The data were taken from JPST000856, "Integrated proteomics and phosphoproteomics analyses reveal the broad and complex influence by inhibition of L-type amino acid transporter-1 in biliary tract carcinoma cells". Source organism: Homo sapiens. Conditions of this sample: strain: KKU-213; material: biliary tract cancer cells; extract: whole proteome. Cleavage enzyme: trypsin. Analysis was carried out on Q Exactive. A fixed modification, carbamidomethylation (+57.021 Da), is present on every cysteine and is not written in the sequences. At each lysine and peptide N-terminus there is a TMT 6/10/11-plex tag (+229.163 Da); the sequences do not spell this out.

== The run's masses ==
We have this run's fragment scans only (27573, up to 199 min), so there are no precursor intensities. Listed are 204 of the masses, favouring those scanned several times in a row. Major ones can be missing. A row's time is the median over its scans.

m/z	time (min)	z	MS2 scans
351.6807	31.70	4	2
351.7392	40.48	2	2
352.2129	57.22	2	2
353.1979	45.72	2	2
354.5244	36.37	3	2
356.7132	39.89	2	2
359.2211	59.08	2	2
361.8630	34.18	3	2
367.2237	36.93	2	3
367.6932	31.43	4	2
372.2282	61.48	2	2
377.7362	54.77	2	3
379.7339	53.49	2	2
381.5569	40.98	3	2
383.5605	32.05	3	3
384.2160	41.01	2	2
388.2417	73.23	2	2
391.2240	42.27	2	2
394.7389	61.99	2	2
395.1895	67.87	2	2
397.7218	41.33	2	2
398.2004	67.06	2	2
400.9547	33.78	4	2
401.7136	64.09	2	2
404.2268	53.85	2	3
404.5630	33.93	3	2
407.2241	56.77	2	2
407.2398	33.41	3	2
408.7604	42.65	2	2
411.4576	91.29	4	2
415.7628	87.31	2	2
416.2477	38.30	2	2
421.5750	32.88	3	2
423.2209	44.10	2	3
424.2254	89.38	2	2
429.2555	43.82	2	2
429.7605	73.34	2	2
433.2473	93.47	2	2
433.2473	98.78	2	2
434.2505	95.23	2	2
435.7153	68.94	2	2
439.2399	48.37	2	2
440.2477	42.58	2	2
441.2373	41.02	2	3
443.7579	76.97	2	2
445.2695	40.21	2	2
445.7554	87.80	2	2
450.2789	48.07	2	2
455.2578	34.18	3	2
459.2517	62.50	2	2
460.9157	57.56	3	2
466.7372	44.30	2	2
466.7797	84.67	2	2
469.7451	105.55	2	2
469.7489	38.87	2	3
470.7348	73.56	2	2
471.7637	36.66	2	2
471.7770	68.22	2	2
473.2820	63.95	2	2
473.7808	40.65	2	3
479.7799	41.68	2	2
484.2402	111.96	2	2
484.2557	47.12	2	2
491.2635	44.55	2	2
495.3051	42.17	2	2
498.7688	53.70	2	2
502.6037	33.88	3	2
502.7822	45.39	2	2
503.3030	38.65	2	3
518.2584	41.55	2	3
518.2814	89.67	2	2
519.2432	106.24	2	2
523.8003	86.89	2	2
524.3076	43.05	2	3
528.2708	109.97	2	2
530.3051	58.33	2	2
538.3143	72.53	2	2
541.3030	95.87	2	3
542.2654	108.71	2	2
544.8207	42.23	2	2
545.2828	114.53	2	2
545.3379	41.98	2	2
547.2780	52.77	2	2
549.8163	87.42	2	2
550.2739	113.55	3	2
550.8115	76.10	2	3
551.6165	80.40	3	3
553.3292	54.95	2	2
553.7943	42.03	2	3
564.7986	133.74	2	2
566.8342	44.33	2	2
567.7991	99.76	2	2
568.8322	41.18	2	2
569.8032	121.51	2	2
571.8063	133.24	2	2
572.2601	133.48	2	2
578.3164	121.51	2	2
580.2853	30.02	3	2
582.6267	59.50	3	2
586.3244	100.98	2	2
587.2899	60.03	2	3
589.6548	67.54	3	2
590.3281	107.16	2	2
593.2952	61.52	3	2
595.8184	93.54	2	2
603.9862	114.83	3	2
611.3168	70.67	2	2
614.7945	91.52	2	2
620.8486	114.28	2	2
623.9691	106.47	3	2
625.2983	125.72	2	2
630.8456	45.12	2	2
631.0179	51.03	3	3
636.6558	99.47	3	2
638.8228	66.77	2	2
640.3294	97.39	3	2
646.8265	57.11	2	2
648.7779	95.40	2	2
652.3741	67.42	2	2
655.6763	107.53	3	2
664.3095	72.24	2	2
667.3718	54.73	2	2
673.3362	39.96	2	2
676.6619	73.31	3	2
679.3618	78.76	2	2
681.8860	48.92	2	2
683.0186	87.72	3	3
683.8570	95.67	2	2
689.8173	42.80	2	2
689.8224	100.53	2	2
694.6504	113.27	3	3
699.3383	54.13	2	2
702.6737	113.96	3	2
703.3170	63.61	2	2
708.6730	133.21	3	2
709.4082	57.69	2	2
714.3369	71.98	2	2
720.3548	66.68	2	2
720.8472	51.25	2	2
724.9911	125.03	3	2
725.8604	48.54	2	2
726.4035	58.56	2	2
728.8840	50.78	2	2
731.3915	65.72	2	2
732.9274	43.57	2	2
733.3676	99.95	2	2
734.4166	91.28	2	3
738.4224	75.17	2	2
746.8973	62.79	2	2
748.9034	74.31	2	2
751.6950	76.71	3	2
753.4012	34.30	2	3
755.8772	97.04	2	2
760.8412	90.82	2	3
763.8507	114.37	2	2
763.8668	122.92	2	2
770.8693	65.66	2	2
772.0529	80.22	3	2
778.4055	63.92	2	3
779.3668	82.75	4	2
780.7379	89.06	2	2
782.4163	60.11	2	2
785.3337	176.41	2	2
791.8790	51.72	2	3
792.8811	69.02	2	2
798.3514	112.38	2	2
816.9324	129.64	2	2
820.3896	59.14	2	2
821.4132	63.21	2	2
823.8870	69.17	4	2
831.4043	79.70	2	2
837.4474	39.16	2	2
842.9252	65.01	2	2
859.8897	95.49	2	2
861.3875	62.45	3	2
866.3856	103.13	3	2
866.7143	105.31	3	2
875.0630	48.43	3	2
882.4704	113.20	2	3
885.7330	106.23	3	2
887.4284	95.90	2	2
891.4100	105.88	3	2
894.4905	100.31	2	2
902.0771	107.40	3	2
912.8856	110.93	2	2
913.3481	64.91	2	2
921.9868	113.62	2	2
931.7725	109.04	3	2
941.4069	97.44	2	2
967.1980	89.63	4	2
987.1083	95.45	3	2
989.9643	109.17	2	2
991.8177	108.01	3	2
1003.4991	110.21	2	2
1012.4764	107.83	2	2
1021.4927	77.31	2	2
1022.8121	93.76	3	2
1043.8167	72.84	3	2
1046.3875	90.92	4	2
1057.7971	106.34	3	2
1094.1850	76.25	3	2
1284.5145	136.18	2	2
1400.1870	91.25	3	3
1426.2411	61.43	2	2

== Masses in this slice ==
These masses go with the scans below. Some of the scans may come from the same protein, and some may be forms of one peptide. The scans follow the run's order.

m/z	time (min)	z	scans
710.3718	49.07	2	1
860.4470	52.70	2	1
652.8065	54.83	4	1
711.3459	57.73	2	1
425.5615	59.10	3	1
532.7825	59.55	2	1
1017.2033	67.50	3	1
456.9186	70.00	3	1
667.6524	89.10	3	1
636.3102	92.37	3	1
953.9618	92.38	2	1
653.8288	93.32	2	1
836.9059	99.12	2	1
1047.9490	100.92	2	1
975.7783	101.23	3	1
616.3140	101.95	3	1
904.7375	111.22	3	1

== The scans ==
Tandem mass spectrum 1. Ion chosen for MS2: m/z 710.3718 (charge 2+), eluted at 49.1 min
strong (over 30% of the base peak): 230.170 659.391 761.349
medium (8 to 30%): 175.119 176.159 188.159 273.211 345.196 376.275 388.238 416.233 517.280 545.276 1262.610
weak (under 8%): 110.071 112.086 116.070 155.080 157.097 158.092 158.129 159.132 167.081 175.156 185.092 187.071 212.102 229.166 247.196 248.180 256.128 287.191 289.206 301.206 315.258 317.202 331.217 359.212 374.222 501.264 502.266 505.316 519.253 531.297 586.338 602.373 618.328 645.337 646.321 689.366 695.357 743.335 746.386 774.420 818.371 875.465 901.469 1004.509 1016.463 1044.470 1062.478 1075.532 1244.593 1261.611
Ion assignments: y1 (376.275) | y2 (505.316) | y3 (602.373) | y4 (659.391) | y5 (774.420) | y6 (875.465) | y7 (1004.509) | b1 (345.196) | b2 (416.233) | b3 (545.276) | b4 (646.321) | b5 (761.349) | b6 (818.371) | b8 (1044.470) | b5-H2O (743.335) | a1 (317.202) | a2 (388.238) | a3 (517.280) | a4 (618.328) | internal-GP (155.080) | whole tag (230.170)
Interpretation: DAETDGPEK
Match probability: 0.99
From: Pumilio homolog 2 (PUM2, Q8TB72)

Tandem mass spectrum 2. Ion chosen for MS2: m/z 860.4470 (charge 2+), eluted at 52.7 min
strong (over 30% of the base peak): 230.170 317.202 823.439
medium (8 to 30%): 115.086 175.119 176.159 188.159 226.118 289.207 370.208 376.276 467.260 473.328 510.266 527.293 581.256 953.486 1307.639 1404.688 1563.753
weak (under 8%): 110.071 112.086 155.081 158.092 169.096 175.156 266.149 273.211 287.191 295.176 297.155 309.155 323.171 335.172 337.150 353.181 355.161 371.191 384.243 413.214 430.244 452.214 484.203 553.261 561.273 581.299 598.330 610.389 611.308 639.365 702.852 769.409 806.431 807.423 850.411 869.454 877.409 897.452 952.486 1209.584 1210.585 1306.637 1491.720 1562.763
Ion assignments: y1 (175.119) | y4 (430.244) | y5 (527.293) | y6 (598.330) | y8 (823.439) | y9 (952.486) | y12 (1209.584) | y13 (1306.637) | b1 (317.202) | b5 (639.365) | b7 (897.452) | y1-NH3 (158.092) | y4-NH3 (413.214) | y5-NH3 (510.266) | y6-NH3 (581.299) | a1 (289.207) | a7 (869.454) | internal-PGA (226.118) | internal-APP (266.149) | internal-PQA (297.155) | internal-PPGA (323.171) | internal-EPQ-H2O (337.150) | internal-PPAS (353.181) | internal-EPQ (355.161) | internal-PPGAE (452.214) | internal-EEPQ (484.203) | internal-PPGAEE (581.256) | R-NH3 immonium (112.086) | whole tag (230.170) | y12 13C (1210.585)
Interpretation: SPPGAEEPQAPPASR
Match probability: 0.99
From: Reticulophagy regulator 3 (RETREG3, Q86VR2)

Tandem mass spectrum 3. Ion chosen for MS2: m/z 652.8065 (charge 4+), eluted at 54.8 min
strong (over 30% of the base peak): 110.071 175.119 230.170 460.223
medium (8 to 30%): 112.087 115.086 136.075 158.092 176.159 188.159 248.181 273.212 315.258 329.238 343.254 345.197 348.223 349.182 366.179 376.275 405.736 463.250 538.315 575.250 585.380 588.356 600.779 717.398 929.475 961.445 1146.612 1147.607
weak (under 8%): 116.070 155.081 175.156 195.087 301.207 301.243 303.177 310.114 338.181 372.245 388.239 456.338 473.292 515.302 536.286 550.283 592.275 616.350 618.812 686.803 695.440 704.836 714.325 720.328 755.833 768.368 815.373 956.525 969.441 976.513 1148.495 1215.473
Ion assignments: y1 (175.119) | y2 (338.181) | y3 (695.440) | y3 2+ (348.223) | y4 2+ (405.736) | y5 2+ (463.250) | y7 2+ (600.779) | y9 2+ (686.803) | b1 (345.197) | b2 (460.223) | b3 (575.250) | b4 2+ (366.179) | b8 2+ (550.283) | b9 2+ (618.812) | b11 2+ (704.836) | y1-NH3 (158.092) | b4-NH3 (714.325) | b5-NH3 (815.373) | b7-NH3 (969.441) | internal-PG (155.081) | internal-HG (195.087) | internal-HGD (310.114) | internal-DK (473.292) | H immonium (110.071) | R-NH3 immonium (112.087) | Y immonium (136.075) | whole tag (230.170)
Interpretation: DDDRTPGLHGDCDDDKYR
Match probability: 0.99
From: Zinc finger protein-like 1 (ZFPL1, O95159)

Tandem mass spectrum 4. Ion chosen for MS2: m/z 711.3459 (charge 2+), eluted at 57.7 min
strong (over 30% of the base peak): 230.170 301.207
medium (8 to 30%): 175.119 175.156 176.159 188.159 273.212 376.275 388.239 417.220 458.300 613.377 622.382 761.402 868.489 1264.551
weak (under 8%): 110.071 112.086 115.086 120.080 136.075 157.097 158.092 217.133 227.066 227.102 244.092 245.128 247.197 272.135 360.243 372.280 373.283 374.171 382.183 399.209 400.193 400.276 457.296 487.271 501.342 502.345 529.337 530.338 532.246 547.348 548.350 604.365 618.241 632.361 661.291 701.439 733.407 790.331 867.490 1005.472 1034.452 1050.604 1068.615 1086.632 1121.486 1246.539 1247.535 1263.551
Ion assignments: y1 (175.119) | y3 (417.220) | y4 (532.246) | y5 (661.291) | y6 (790.331) | y8 (1034.452) | y9 (1121.486) | b1 (301.207) | b2 (388.239) | b4 (632.361) | b5 (761.402) | b7 (1005.472) | y1-NH3 (158.092) | y2-NH3 (272.135) | y3-H2O (399.209) | y3-NH3 (400.193) | a1 (273.212) | a2 (360.243) | a3 (457.296) | a4 (604.365) | a5 (733.407) | internal-PFE (374.171) | internal-PFEED (618.241) | R-NH3 immonium (112.086) | F immonium (120.080) | whole tag (230.170)
Interpretation: ASPFEEDQNR
Match probability: 0.99
From: Pumilio homolog 2 (PUM2, Q8TB72)

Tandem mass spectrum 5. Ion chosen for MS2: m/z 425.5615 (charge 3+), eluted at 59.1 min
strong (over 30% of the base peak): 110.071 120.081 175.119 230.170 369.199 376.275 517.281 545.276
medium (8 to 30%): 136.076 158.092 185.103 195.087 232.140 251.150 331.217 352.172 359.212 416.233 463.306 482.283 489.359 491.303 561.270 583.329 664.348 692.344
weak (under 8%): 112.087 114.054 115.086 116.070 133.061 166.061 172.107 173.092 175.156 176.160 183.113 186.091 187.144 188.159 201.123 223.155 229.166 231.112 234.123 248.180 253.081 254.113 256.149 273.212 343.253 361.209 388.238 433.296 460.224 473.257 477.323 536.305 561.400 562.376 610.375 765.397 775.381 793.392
Ion assignments: y1 (175.119) | y2 (232.140) | y3 (369.199) | y3 2+ (185.103) | y4 (482.283) | y5 (583.329) | b1 (359.212) | b2 (416.233) | b3 (545.276) | b4 (692.344) | b5 (793.392) | y1-NH3 (158.092) | y3-NH3 (352.172) | b5-H2O (775.381) | a1 (331.217) | a2 (388.238) | a3 (517.281) | a4 (664.348) | a5 (765.397) | internal-HG (195.087) | internal-LH-CO (223.155) | internal-LH (251.150) | H immonium (110.071) | R-NH3 immonium (112.087) | F immonium (120.081) | whole tag (230.170)
Interpretation: EGEFTLHGR
Match probability: 0.99
From: Non-structural maintenance of chromosomes element 1 homolog (NSMCE1, Q8WV22)

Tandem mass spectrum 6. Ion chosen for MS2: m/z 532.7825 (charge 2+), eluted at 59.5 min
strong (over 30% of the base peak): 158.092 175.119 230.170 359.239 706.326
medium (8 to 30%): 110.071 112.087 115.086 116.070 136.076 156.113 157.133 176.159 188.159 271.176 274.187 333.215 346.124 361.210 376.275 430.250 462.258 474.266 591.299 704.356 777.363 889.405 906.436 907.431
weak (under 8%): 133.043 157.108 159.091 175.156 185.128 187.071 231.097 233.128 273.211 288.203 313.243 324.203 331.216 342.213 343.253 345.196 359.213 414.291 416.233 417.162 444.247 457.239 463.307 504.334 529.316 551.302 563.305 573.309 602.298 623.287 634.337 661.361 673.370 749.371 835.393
Ion assignments: y1 (175.119) | y2 (288.203) | y3 (359.239) | y4 (474.266) | y6 (704.356) | b1 (361.210) | b2 (462.258) | b3 (591.299) | b4 (706.326) | b5 (777.363) | y1-H2O (157.108) | y1-NH3 (158.092) | y2-NH3 (271.176) | y3-NH3 (342.213) | y4-NH3 (457.239) | b2-H2O (444.247) | a1 (333.215) | a3 (563.305) | a5 (749.371) | internal-AL-CO (157.133) | internal-AL (185.128) | internal-DA (187.071) | internal-TE (231.097) | internal-TED (346.124) | internal-TEDA (417.162) | R-NH3 immonium (112.087) | whole tag (230.170)
Interpretation: MTEDALR
Match probability: 0.99
From: Transcriptional repressor p66-beta (GATAD2B, Q8WXI9)

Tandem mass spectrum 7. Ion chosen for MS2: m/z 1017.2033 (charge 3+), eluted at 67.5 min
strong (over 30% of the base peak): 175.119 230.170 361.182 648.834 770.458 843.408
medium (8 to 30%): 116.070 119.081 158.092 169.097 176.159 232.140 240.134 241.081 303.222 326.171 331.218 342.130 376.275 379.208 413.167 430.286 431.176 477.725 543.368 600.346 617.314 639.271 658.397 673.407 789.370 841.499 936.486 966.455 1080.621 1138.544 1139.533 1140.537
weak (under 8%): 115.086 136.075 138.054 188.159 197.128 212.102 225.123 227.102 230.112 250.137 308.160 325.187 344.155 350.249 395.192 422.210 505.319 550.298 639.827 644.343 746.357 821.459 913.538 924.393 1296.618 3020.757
Ion assignments: none made
Interpretation: unassigned

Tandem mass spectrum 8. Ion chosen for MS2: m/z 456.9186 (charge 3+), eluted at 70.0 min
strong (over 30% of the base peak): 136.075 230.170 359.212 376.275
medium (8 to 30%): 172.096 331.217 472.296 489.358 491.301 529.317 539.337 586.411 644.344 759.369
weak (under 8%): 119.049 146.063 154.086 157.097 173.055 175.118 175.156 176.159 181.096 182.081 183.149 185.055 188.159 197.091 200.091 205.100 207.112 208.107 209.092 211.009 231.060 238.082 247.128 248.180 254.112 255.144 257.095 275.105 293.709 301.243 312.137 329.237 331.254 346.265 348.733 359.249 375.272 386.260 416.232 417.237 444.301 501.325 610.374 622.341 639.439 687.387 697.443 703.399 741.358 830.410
Ion assignments: y1 (376.275) | y2 (539.337) | y3 (610.374) | b1 (359.212) | b2 (472.296) | b3 (529.317) | b4 (644.344) | b5 (759.369) | b6 (830.410) | y1-NH3 (359.249) | b5-H2O (741.358) | a1 (331.217) | a2 (444.301) | a3 (501.325) | internal-GN[Deamidated] (173.055) | internal-N[Deamidated]D (231.060) | Y immonium (136.075) | whole tag (230.170)
Interpretation: ELGN[Deamidated]DAYK
Match probability: 0.99
From: Stress-induced-phosphoprotein 1 (STIP1, P31948)

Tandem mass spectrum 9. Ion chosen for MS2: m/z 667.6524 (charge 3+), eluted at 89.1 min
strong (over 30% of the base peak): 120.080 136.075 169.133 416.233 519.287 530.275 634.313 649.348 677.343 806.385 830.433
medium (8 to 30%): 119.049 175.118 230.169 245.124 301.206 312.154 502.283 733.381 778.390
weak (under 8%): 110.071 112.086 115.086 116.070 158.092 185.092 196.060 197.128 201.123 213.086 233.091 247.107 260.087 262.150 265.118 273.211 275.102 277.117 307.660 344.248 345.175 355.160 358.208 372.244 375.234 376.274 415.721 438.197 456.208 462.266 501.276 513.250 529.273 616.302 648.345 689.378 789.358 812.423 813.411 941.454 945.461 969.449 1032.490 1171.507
Ion assignments: y1 (175.118) | y2 (262.150) | y3 (375.234) | y4 (462.266) | y5 (519.287) | y6 (634.313) | y7 (733.381) | y8 (830.433) | y8 2+ (415.721) | y9 (945.461) | y10 (1032.490) | b1 (301.206) | b2 (416.233) | b3 (530.275) | b4 (677.343) | b5 (806.385) | b6 (969.449) | b8 (1171.507) | y1-NH3 (158.092) | y2-NH3 (245.124) | y3-NH3 (358.208) | y5-H2O (501.276) | y6-H2O (616.302) | y8-H2O (812.423) | y8-NH3 (813.411) | b3-NH3 (513.250) | b5-NH3 (789.358) | a1 (273.211) | a3 (502.283) | a4 (649.348) | a5 (778.390) | a6 (941.454) | internal-PV-CO (169.133) | internal-DP-CO (185.092) | internal-PV (197.128) | internal-SI (201.123) | internal-DP (213.086) | internal-DGS (260.087) | internal-FE (277.117) | internal-DPV (312.154) | internal-GSIS (345.175) | internal-PVDGS (456.208) | R-NH3 immonium (112.086) | F immonium (120.080) | Y immonium (136.075) | whole tag (230.169)
Interpretation: ADNFEYSDPVDGSISR
Match probability: 0.99
From: Phosphoglucomutase-1 (PGM1, P36871)

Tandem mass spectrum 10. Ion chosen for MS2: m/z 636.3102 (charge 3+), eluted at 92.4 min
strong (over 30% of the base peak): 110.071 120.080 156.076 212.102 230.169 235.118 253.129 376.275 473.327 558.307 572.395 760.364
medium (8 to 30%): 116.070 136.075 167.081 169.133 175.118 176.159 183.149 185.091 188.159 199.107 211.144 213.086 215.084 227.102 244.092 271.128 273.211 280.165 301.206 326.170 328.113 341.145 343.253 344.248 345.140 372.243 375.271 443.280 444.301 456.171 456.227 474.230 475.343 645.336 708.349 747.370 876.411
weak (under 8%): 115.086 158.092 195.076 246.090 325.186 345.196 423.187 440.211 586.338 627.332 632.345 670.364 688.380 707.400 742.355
Ion assignments: y1 (156.076) | y2 (253.129) | y6 (708.349) | b1 (301.206) | b2 (372.243) | b3 (443.280) | b4 (558.307) | b5 (645.336) | b6 (760.364) | y2-H2O (235.118) | b5-H2O (627.332) | b6-H2O (742.355) | a1 (273.211) | a2 (344.248) | internal-PNL (325.186) | internal-LDP (326.170) | internal-AADS (345.140) | internal-DPNL (440.211) | internal-PLMN (456.227) | H immonium (110.071) | whole tag (230.169)
Interpretation: AAADSDPNLDPLMNPH
Match probability: 0.99
From: Zinc finger protein-like 1 (ZFPL1, O95159)

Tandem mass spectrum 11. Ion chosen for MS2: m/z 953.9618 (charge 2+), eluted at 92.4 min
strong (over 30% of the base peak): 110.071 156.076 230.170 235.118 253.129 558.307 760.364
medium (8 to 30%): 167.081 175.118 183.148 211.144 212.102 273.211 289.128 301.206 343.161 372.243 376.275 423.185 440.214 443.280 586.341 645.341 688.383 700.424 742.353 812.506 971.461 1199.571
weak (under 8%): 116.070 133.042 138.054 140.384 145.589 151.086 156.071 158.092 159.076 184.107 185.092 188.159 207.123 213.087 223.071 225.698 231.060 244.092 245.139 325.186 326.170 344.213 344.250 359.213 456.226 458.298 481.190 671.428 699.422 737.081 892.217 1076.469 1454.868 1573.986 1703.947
The same neutral mass as scan 10, at another charge and at about the same time. Shared peaks include that scan's b1, b2, b3, b4, b5, b6, y1 and y2.
Ion assignments: y1 (156.076) | y2 (253.129) | b1 (301.206) | b2 (372.243) | b3 (443.280) | b4 (558.307) | b5 (645.341) | b6 (760.364) | b8 (971.461) | b10 (1199.571) | y2-H2O (235.118) | y4-NH3 (481.190) | b6-H2O (742.353) | a1 (273.211) | a2 (344.250) | internal-PL-CO (183.148) | internal-PN-CO (184.107) | internal-DP-CO (185.092) | internal-PL (211.144) | internal-PN (212.102) | internal-DP (213.087) | internal-PNL (325.186) | internal-LDP (326.170) | internal-NLD (343.161) | internal-DPNL (440.214) | internal-PLMN (456.226) | H immonium (110.071) | whole tag (230.170)
Interpretation: AAADSDPNLDPLMNPH
Match probability: 0.99
From: Zinc finger protein-like 1 (ZFPL1, O95159)

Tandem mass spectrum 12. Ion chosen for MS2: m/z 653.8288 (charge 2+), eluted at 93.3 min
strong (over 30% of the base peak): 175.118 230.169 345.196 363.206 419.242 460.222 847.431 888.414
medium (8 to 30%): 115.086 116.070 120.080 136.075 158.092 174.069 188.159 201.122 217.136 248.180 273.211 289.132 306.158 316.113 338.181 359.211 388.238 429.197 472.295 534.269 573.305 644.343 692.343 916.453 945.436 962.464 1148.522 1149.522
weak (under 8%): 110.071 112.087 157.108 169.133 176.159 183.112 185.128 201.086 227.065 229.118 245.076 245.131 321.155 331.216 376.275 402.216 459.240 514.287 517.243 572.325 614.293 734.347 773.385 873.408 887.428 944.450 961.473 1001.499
Ion assignments: y1 (175.118) | y2 (306.158) | y3 (419.242) | y4 (534.269) | y6 (734.347) | y7 (847.431) | y8 (962.464) | b1 (345.196) | b2 (460.222) | b3 (573.305) | b4 (644.343) | b5 (773.385) | b6 (888.414) | b7 (1001.499) | y1-H2O (157.108) | y1-NH3 (158.092) | y2-NH3 (289.132) | y3-NH3 (402.216) | y4-NH3 (517.243) | y8-H2O (944.450) | y8-NH3 (945.436) | internal-LA (185.128) | internal-AE (201.086) | internal-N[Deamidated]L-CO (201.122) | internal-IM-CO (217.136) | internal-ED-H2O (227.065) | internal-N[Deamidated]L (229.118) | internal-ED (245.076) | internal-IM (245.131) | internal-AED (316.113) | internal-N[Deamidated]LAE (429.197) | R-NH3 immonium (112.087) | whole tag (230.169)
Interpretation: DN[Deamidated]LAEDIMR
Match probability: 0.99
From: Vimentin (VIM, P08670)

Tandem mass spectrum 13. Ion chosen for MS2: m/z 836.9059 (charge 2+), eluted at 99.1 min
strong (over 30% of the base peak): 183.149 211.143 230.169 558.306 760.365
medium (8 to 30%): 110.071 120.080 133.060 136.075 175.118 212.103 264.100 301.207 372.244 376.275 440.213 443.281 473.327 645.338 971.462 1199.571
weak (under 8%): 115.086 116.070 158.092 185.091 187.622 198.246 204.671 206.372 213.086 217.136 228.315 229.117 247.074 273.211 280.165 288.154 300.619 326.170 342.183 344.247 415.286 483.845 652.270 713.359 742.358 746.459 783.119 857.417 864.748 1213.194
Compared with scan 10, the neutral mass is about 234.11 Da lighter. Recurring here: that scan's b1, b2, b3, b4, b5 and b6.
Ion assignments: y1 (133.060) | y2 (264.100) | b1 (301.207) | b2 (372.244) | b3 (443.281) | b4 (558.306) | b5 (645.338) | b6 (760.365) | b7 (857.417) | b8 (971.462) | b10 (1199.571) | y2-NH3 (247.074) | b6-H2O (742.358) | a1 (273.211) | a2 (344.247) | a3 (415.286) | internal-PL-CO (183.149) | internal-DP-CO (185.091) | internal-PL (211.143) | internal-PN (212.103) | internal-DP (213.086) | internal-LD (229.117) | internal-LDP (326.170) | internal-PLM (342.183) | internal-DPNL (440.213) | whole tag (230.169)
Interpretation: AAADSDPNLDPLMN
Match probability: 0.99
From: Zinc finger protein-like 1 (ZFPL1, O95159)

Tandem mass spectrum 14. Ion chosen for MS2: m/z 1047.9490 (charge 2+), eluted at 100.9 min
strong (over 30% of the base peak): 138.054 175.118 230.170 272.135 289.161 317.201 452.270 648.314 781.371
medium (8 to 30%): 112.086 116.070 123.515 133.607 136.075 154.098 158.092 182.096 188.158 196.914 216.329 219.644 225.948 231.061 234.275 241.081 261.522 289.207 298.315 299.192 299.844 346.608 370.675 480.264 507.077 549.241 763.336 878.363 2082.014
Ion assignments: y1 (175.118) | y2 (289.161) | y4 (549.241) | y5 (648.314) | y6 (763.336) | y7 (878.363) | b1 (317.201) | b2 (480.264) | b4 (781.371) | y1-NH3 (158.092) | y2-NH3 (272.135) | a1 (289.207) | a2 (452.270) | internal-DD (231.061) | R-NH3 immonium (112.086) | Y immonium (136.075) | whole tag (230.170)
Interpretation: SYWDSAYDDDVMENR
Match probability: 0.99
From: Sorting nexin-17 (SNX17, Q15036)

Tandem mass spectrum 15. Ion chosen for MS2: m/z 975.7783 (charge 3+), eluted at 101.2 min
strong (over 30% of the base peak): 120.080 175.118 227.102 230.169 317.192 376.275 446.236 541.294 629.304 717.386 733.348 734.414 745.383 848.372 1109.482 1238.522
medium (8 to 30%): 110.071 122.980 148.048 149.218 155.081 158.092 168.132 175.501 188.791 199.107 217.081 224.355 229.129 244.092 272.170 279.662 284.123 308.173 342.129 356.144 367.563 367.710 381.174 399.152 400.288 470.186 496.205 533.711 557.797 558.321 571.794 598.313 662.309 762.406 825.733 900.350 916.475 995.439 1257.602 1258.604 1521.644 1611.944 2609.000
Ion assignments: y1 (175.118) | y3 (317.192) | y4 (446.236) | y6 (662.309) | y7 (733.348) | y8 (848.372) | y9 (995.439) | y10 (1109.482) | y11 (1238.522) | y14 (1521.644) | b3 (558.321) | b3 2+ (279.662) | b4 2+ (308.173) | b5 (762.406) | b7 (916.475) | b9 2+ (571.794) | b10 (1257.602) | b10 2+ (629.304) | y1-NH3 (158.092) | y2-NH3 (229.129) | b3-NH3 (541.294) | b4-NH3 (598.313) | b5-NH3 (745.383) | a5 (734.414) | internal-PG (155.081) | internal-PE-CO (199.107) | internal-SE (217.081) | internal-PE (227.102) | internal-EN (244.092) | internal-GPE (284.123) | internal-PED (342.129) | internal-PEE (356.144) | internal-PGPE (381.174) | internal-GPED (399.152) | internal-PEEN (470.186) | internal-PGPED (496.205) | F immonium (120.080) | whole tag (230.169) | b10 13C (1258.604)
Interpretation: GRDGFPGPEDFGPEENFDASEEAAR
Match probability: 0.99
From: pre-mRNA 3' end processing protein WDR33 (WDR33, Q9C0J8)

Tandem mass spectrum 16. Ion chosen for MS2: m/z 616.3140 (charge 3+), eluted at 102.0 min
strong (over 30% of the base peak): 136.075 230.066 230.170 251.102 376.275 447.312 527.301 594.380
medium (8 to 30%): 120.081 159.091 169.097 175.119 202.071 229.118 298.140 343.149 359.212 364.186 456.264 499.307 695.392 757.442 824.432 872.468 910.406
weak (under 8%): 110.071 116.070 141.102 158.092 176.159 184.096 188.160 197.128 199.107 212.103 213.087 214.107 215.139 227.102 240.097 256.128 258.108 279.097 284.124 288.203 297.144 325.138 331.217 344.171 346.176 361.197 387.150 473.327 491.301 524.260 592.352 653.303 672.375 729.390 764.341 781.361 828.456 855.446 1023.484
Ion assignments: y1 (175.119) | y2 (361.197) | y3 (524.260) | y4 (653.303) | y5 (781.361) | y6 (910.406) | y7 (1023.484) | b1 (359.212) | b2 (456.264) | b3 (527.301) | b5 (695.392) | b6 (824.432) | y1-NH3 (158.092) | y2-NH3 (344.171) | y5-NH3 (764.341) | a1 (331.217) | a3 (499.307) | internal-PAE (298.140) | internal-EQE (387.150) | Y immonium (136.075) | W immonium (159.091) | whole tag (230.170)
Interpretation: EPAPAEIEQEYWR
Match probability: 0.90
From: Protein Jumonji (JARID2, Q92833)

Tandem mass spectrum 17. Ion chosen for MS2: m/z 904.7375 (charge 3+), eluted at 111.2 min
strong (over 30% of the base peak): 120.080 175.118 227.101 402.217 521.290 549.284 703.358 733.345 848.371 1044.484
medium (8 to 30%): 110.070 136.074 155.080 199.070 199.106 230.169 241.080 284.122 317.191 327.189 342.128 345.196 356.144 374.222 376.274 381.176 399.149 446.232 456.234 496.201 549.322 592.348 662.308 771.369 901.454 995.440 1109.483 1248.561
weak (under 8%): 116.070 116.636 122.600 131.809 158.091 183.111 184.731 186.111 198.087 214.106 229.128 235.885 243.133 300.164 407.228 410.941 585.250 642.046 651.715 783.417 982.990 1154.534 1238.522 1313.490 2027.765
Compared with scan 15, this peptide measures about 213.12 Da lighter. Recurring here: scan 15's y3, y4, y6, y7, y8, y9, y10 and y11. Shifted by that mass: that scan's b3 to 345.196 (b1 here), b5 to 549.284 (b3 here), b7 to 703.358 (b5 here), b10 to 1044.484 (b8 here).
Ion assignments: y1 (175.118) | y3 (317.191) | y4 (446.232) | y6 (662.308) | y7 (733.345) | y8 (848.371) | y9 (995.440) | y10 (1109.483) | y11 (1238.522) | b1 (345.196) | b2 (402.217) | b3 (549.284) | b5 (703.358) | b8 (1044.484) | b10 (1248.561) | y1-NH3 (158.091) | y2-NH3 (229.128) | y3-NH3 (300.164) | a2 (374.222) | a3 (521.290) | internal-PG (155.080) | internal-PE-CO (199.106) | internal-PE (227.101) | internal-GPE (284.122) | internal-PED (342.128) | internal-PEE (356.144) | internal-PGPE (381.176) | internal-GPED (399.149) | internal-PGPED (496.201) | F immonium (120.080) | whole tag (230.169)
Interpretation: DGFPGPEDFGPEENFDASEEAAR
Match probability: 0.99
From: pre-mRNA 3' end processing protein WDR33 (WDR33, Q9C0J8)

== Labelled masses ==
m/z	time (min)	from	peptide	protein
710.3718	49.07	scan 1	DAETDGPEK	PUM2
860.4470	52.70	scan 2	SPPGAEEPQAPPASR	RETREG3
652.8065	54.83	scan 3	DDDRTPGLHGDCDDDKYR	ZFPL1
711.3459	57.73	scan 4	ASPFEEDQNR	PUM2
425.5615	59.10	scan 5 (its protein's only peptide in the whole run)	EGEFTLHGR	NSMCE1 (rests on one peptide)
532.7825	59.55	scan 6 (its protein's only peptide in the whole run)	MTEDALR	GATAD2B (rests on one peptide)
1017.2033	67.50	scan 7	unknown	-
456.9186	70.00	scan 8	ELGN[Deamidated]DAYK	STIP1
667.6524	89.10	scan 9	ADNFEYSDPVDGSISR	PGM1
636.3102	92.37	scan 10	AAADSDPNLDPLMNPH	ZFPL1
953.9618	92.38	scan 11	AAADSDPNLDPLMNPH	ZFPL1
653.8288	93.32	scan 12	DN[Deamidated]LAEDIMR	VIM
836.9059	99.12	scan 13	AAADSDPNLDPLMN	ZFPL1
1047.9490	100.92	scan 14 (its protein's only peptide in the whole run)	SYWDSAYDDDVMENR	SNX17 (rests on one peptide)
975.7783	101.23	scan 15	GRDGFPGPEDFGPEENFDASEEAAR	WDR33
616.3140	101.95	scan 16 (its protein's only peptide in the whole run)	EPAPAEIEQEYWR	JARID2 (rests on one peptide)
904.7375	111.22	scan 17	DGFPGPEDFGPEENFDASEEAAR	WDR33

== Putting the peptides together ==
- Scans 1 and 4: 2 peptides of Pumilio homolog 2 (PUM2, Q8TB72). These scans cover residues 120-128 and 135-144 of its 1066 residues.
- Scans 3, 10, 11 and 13: 3 peptides of Zinc finger protein-like 1 (ZFPL1, O95159). These scans cover residues 219-236 and 289-304 of its 310 residues.
- Scans 15 and 17: 2 peptides of pre-mRNA 3' end processing protein WDR33 (WDR33, Q9C0J8). These scans cover residues 1120-1144 of its 1336 residues.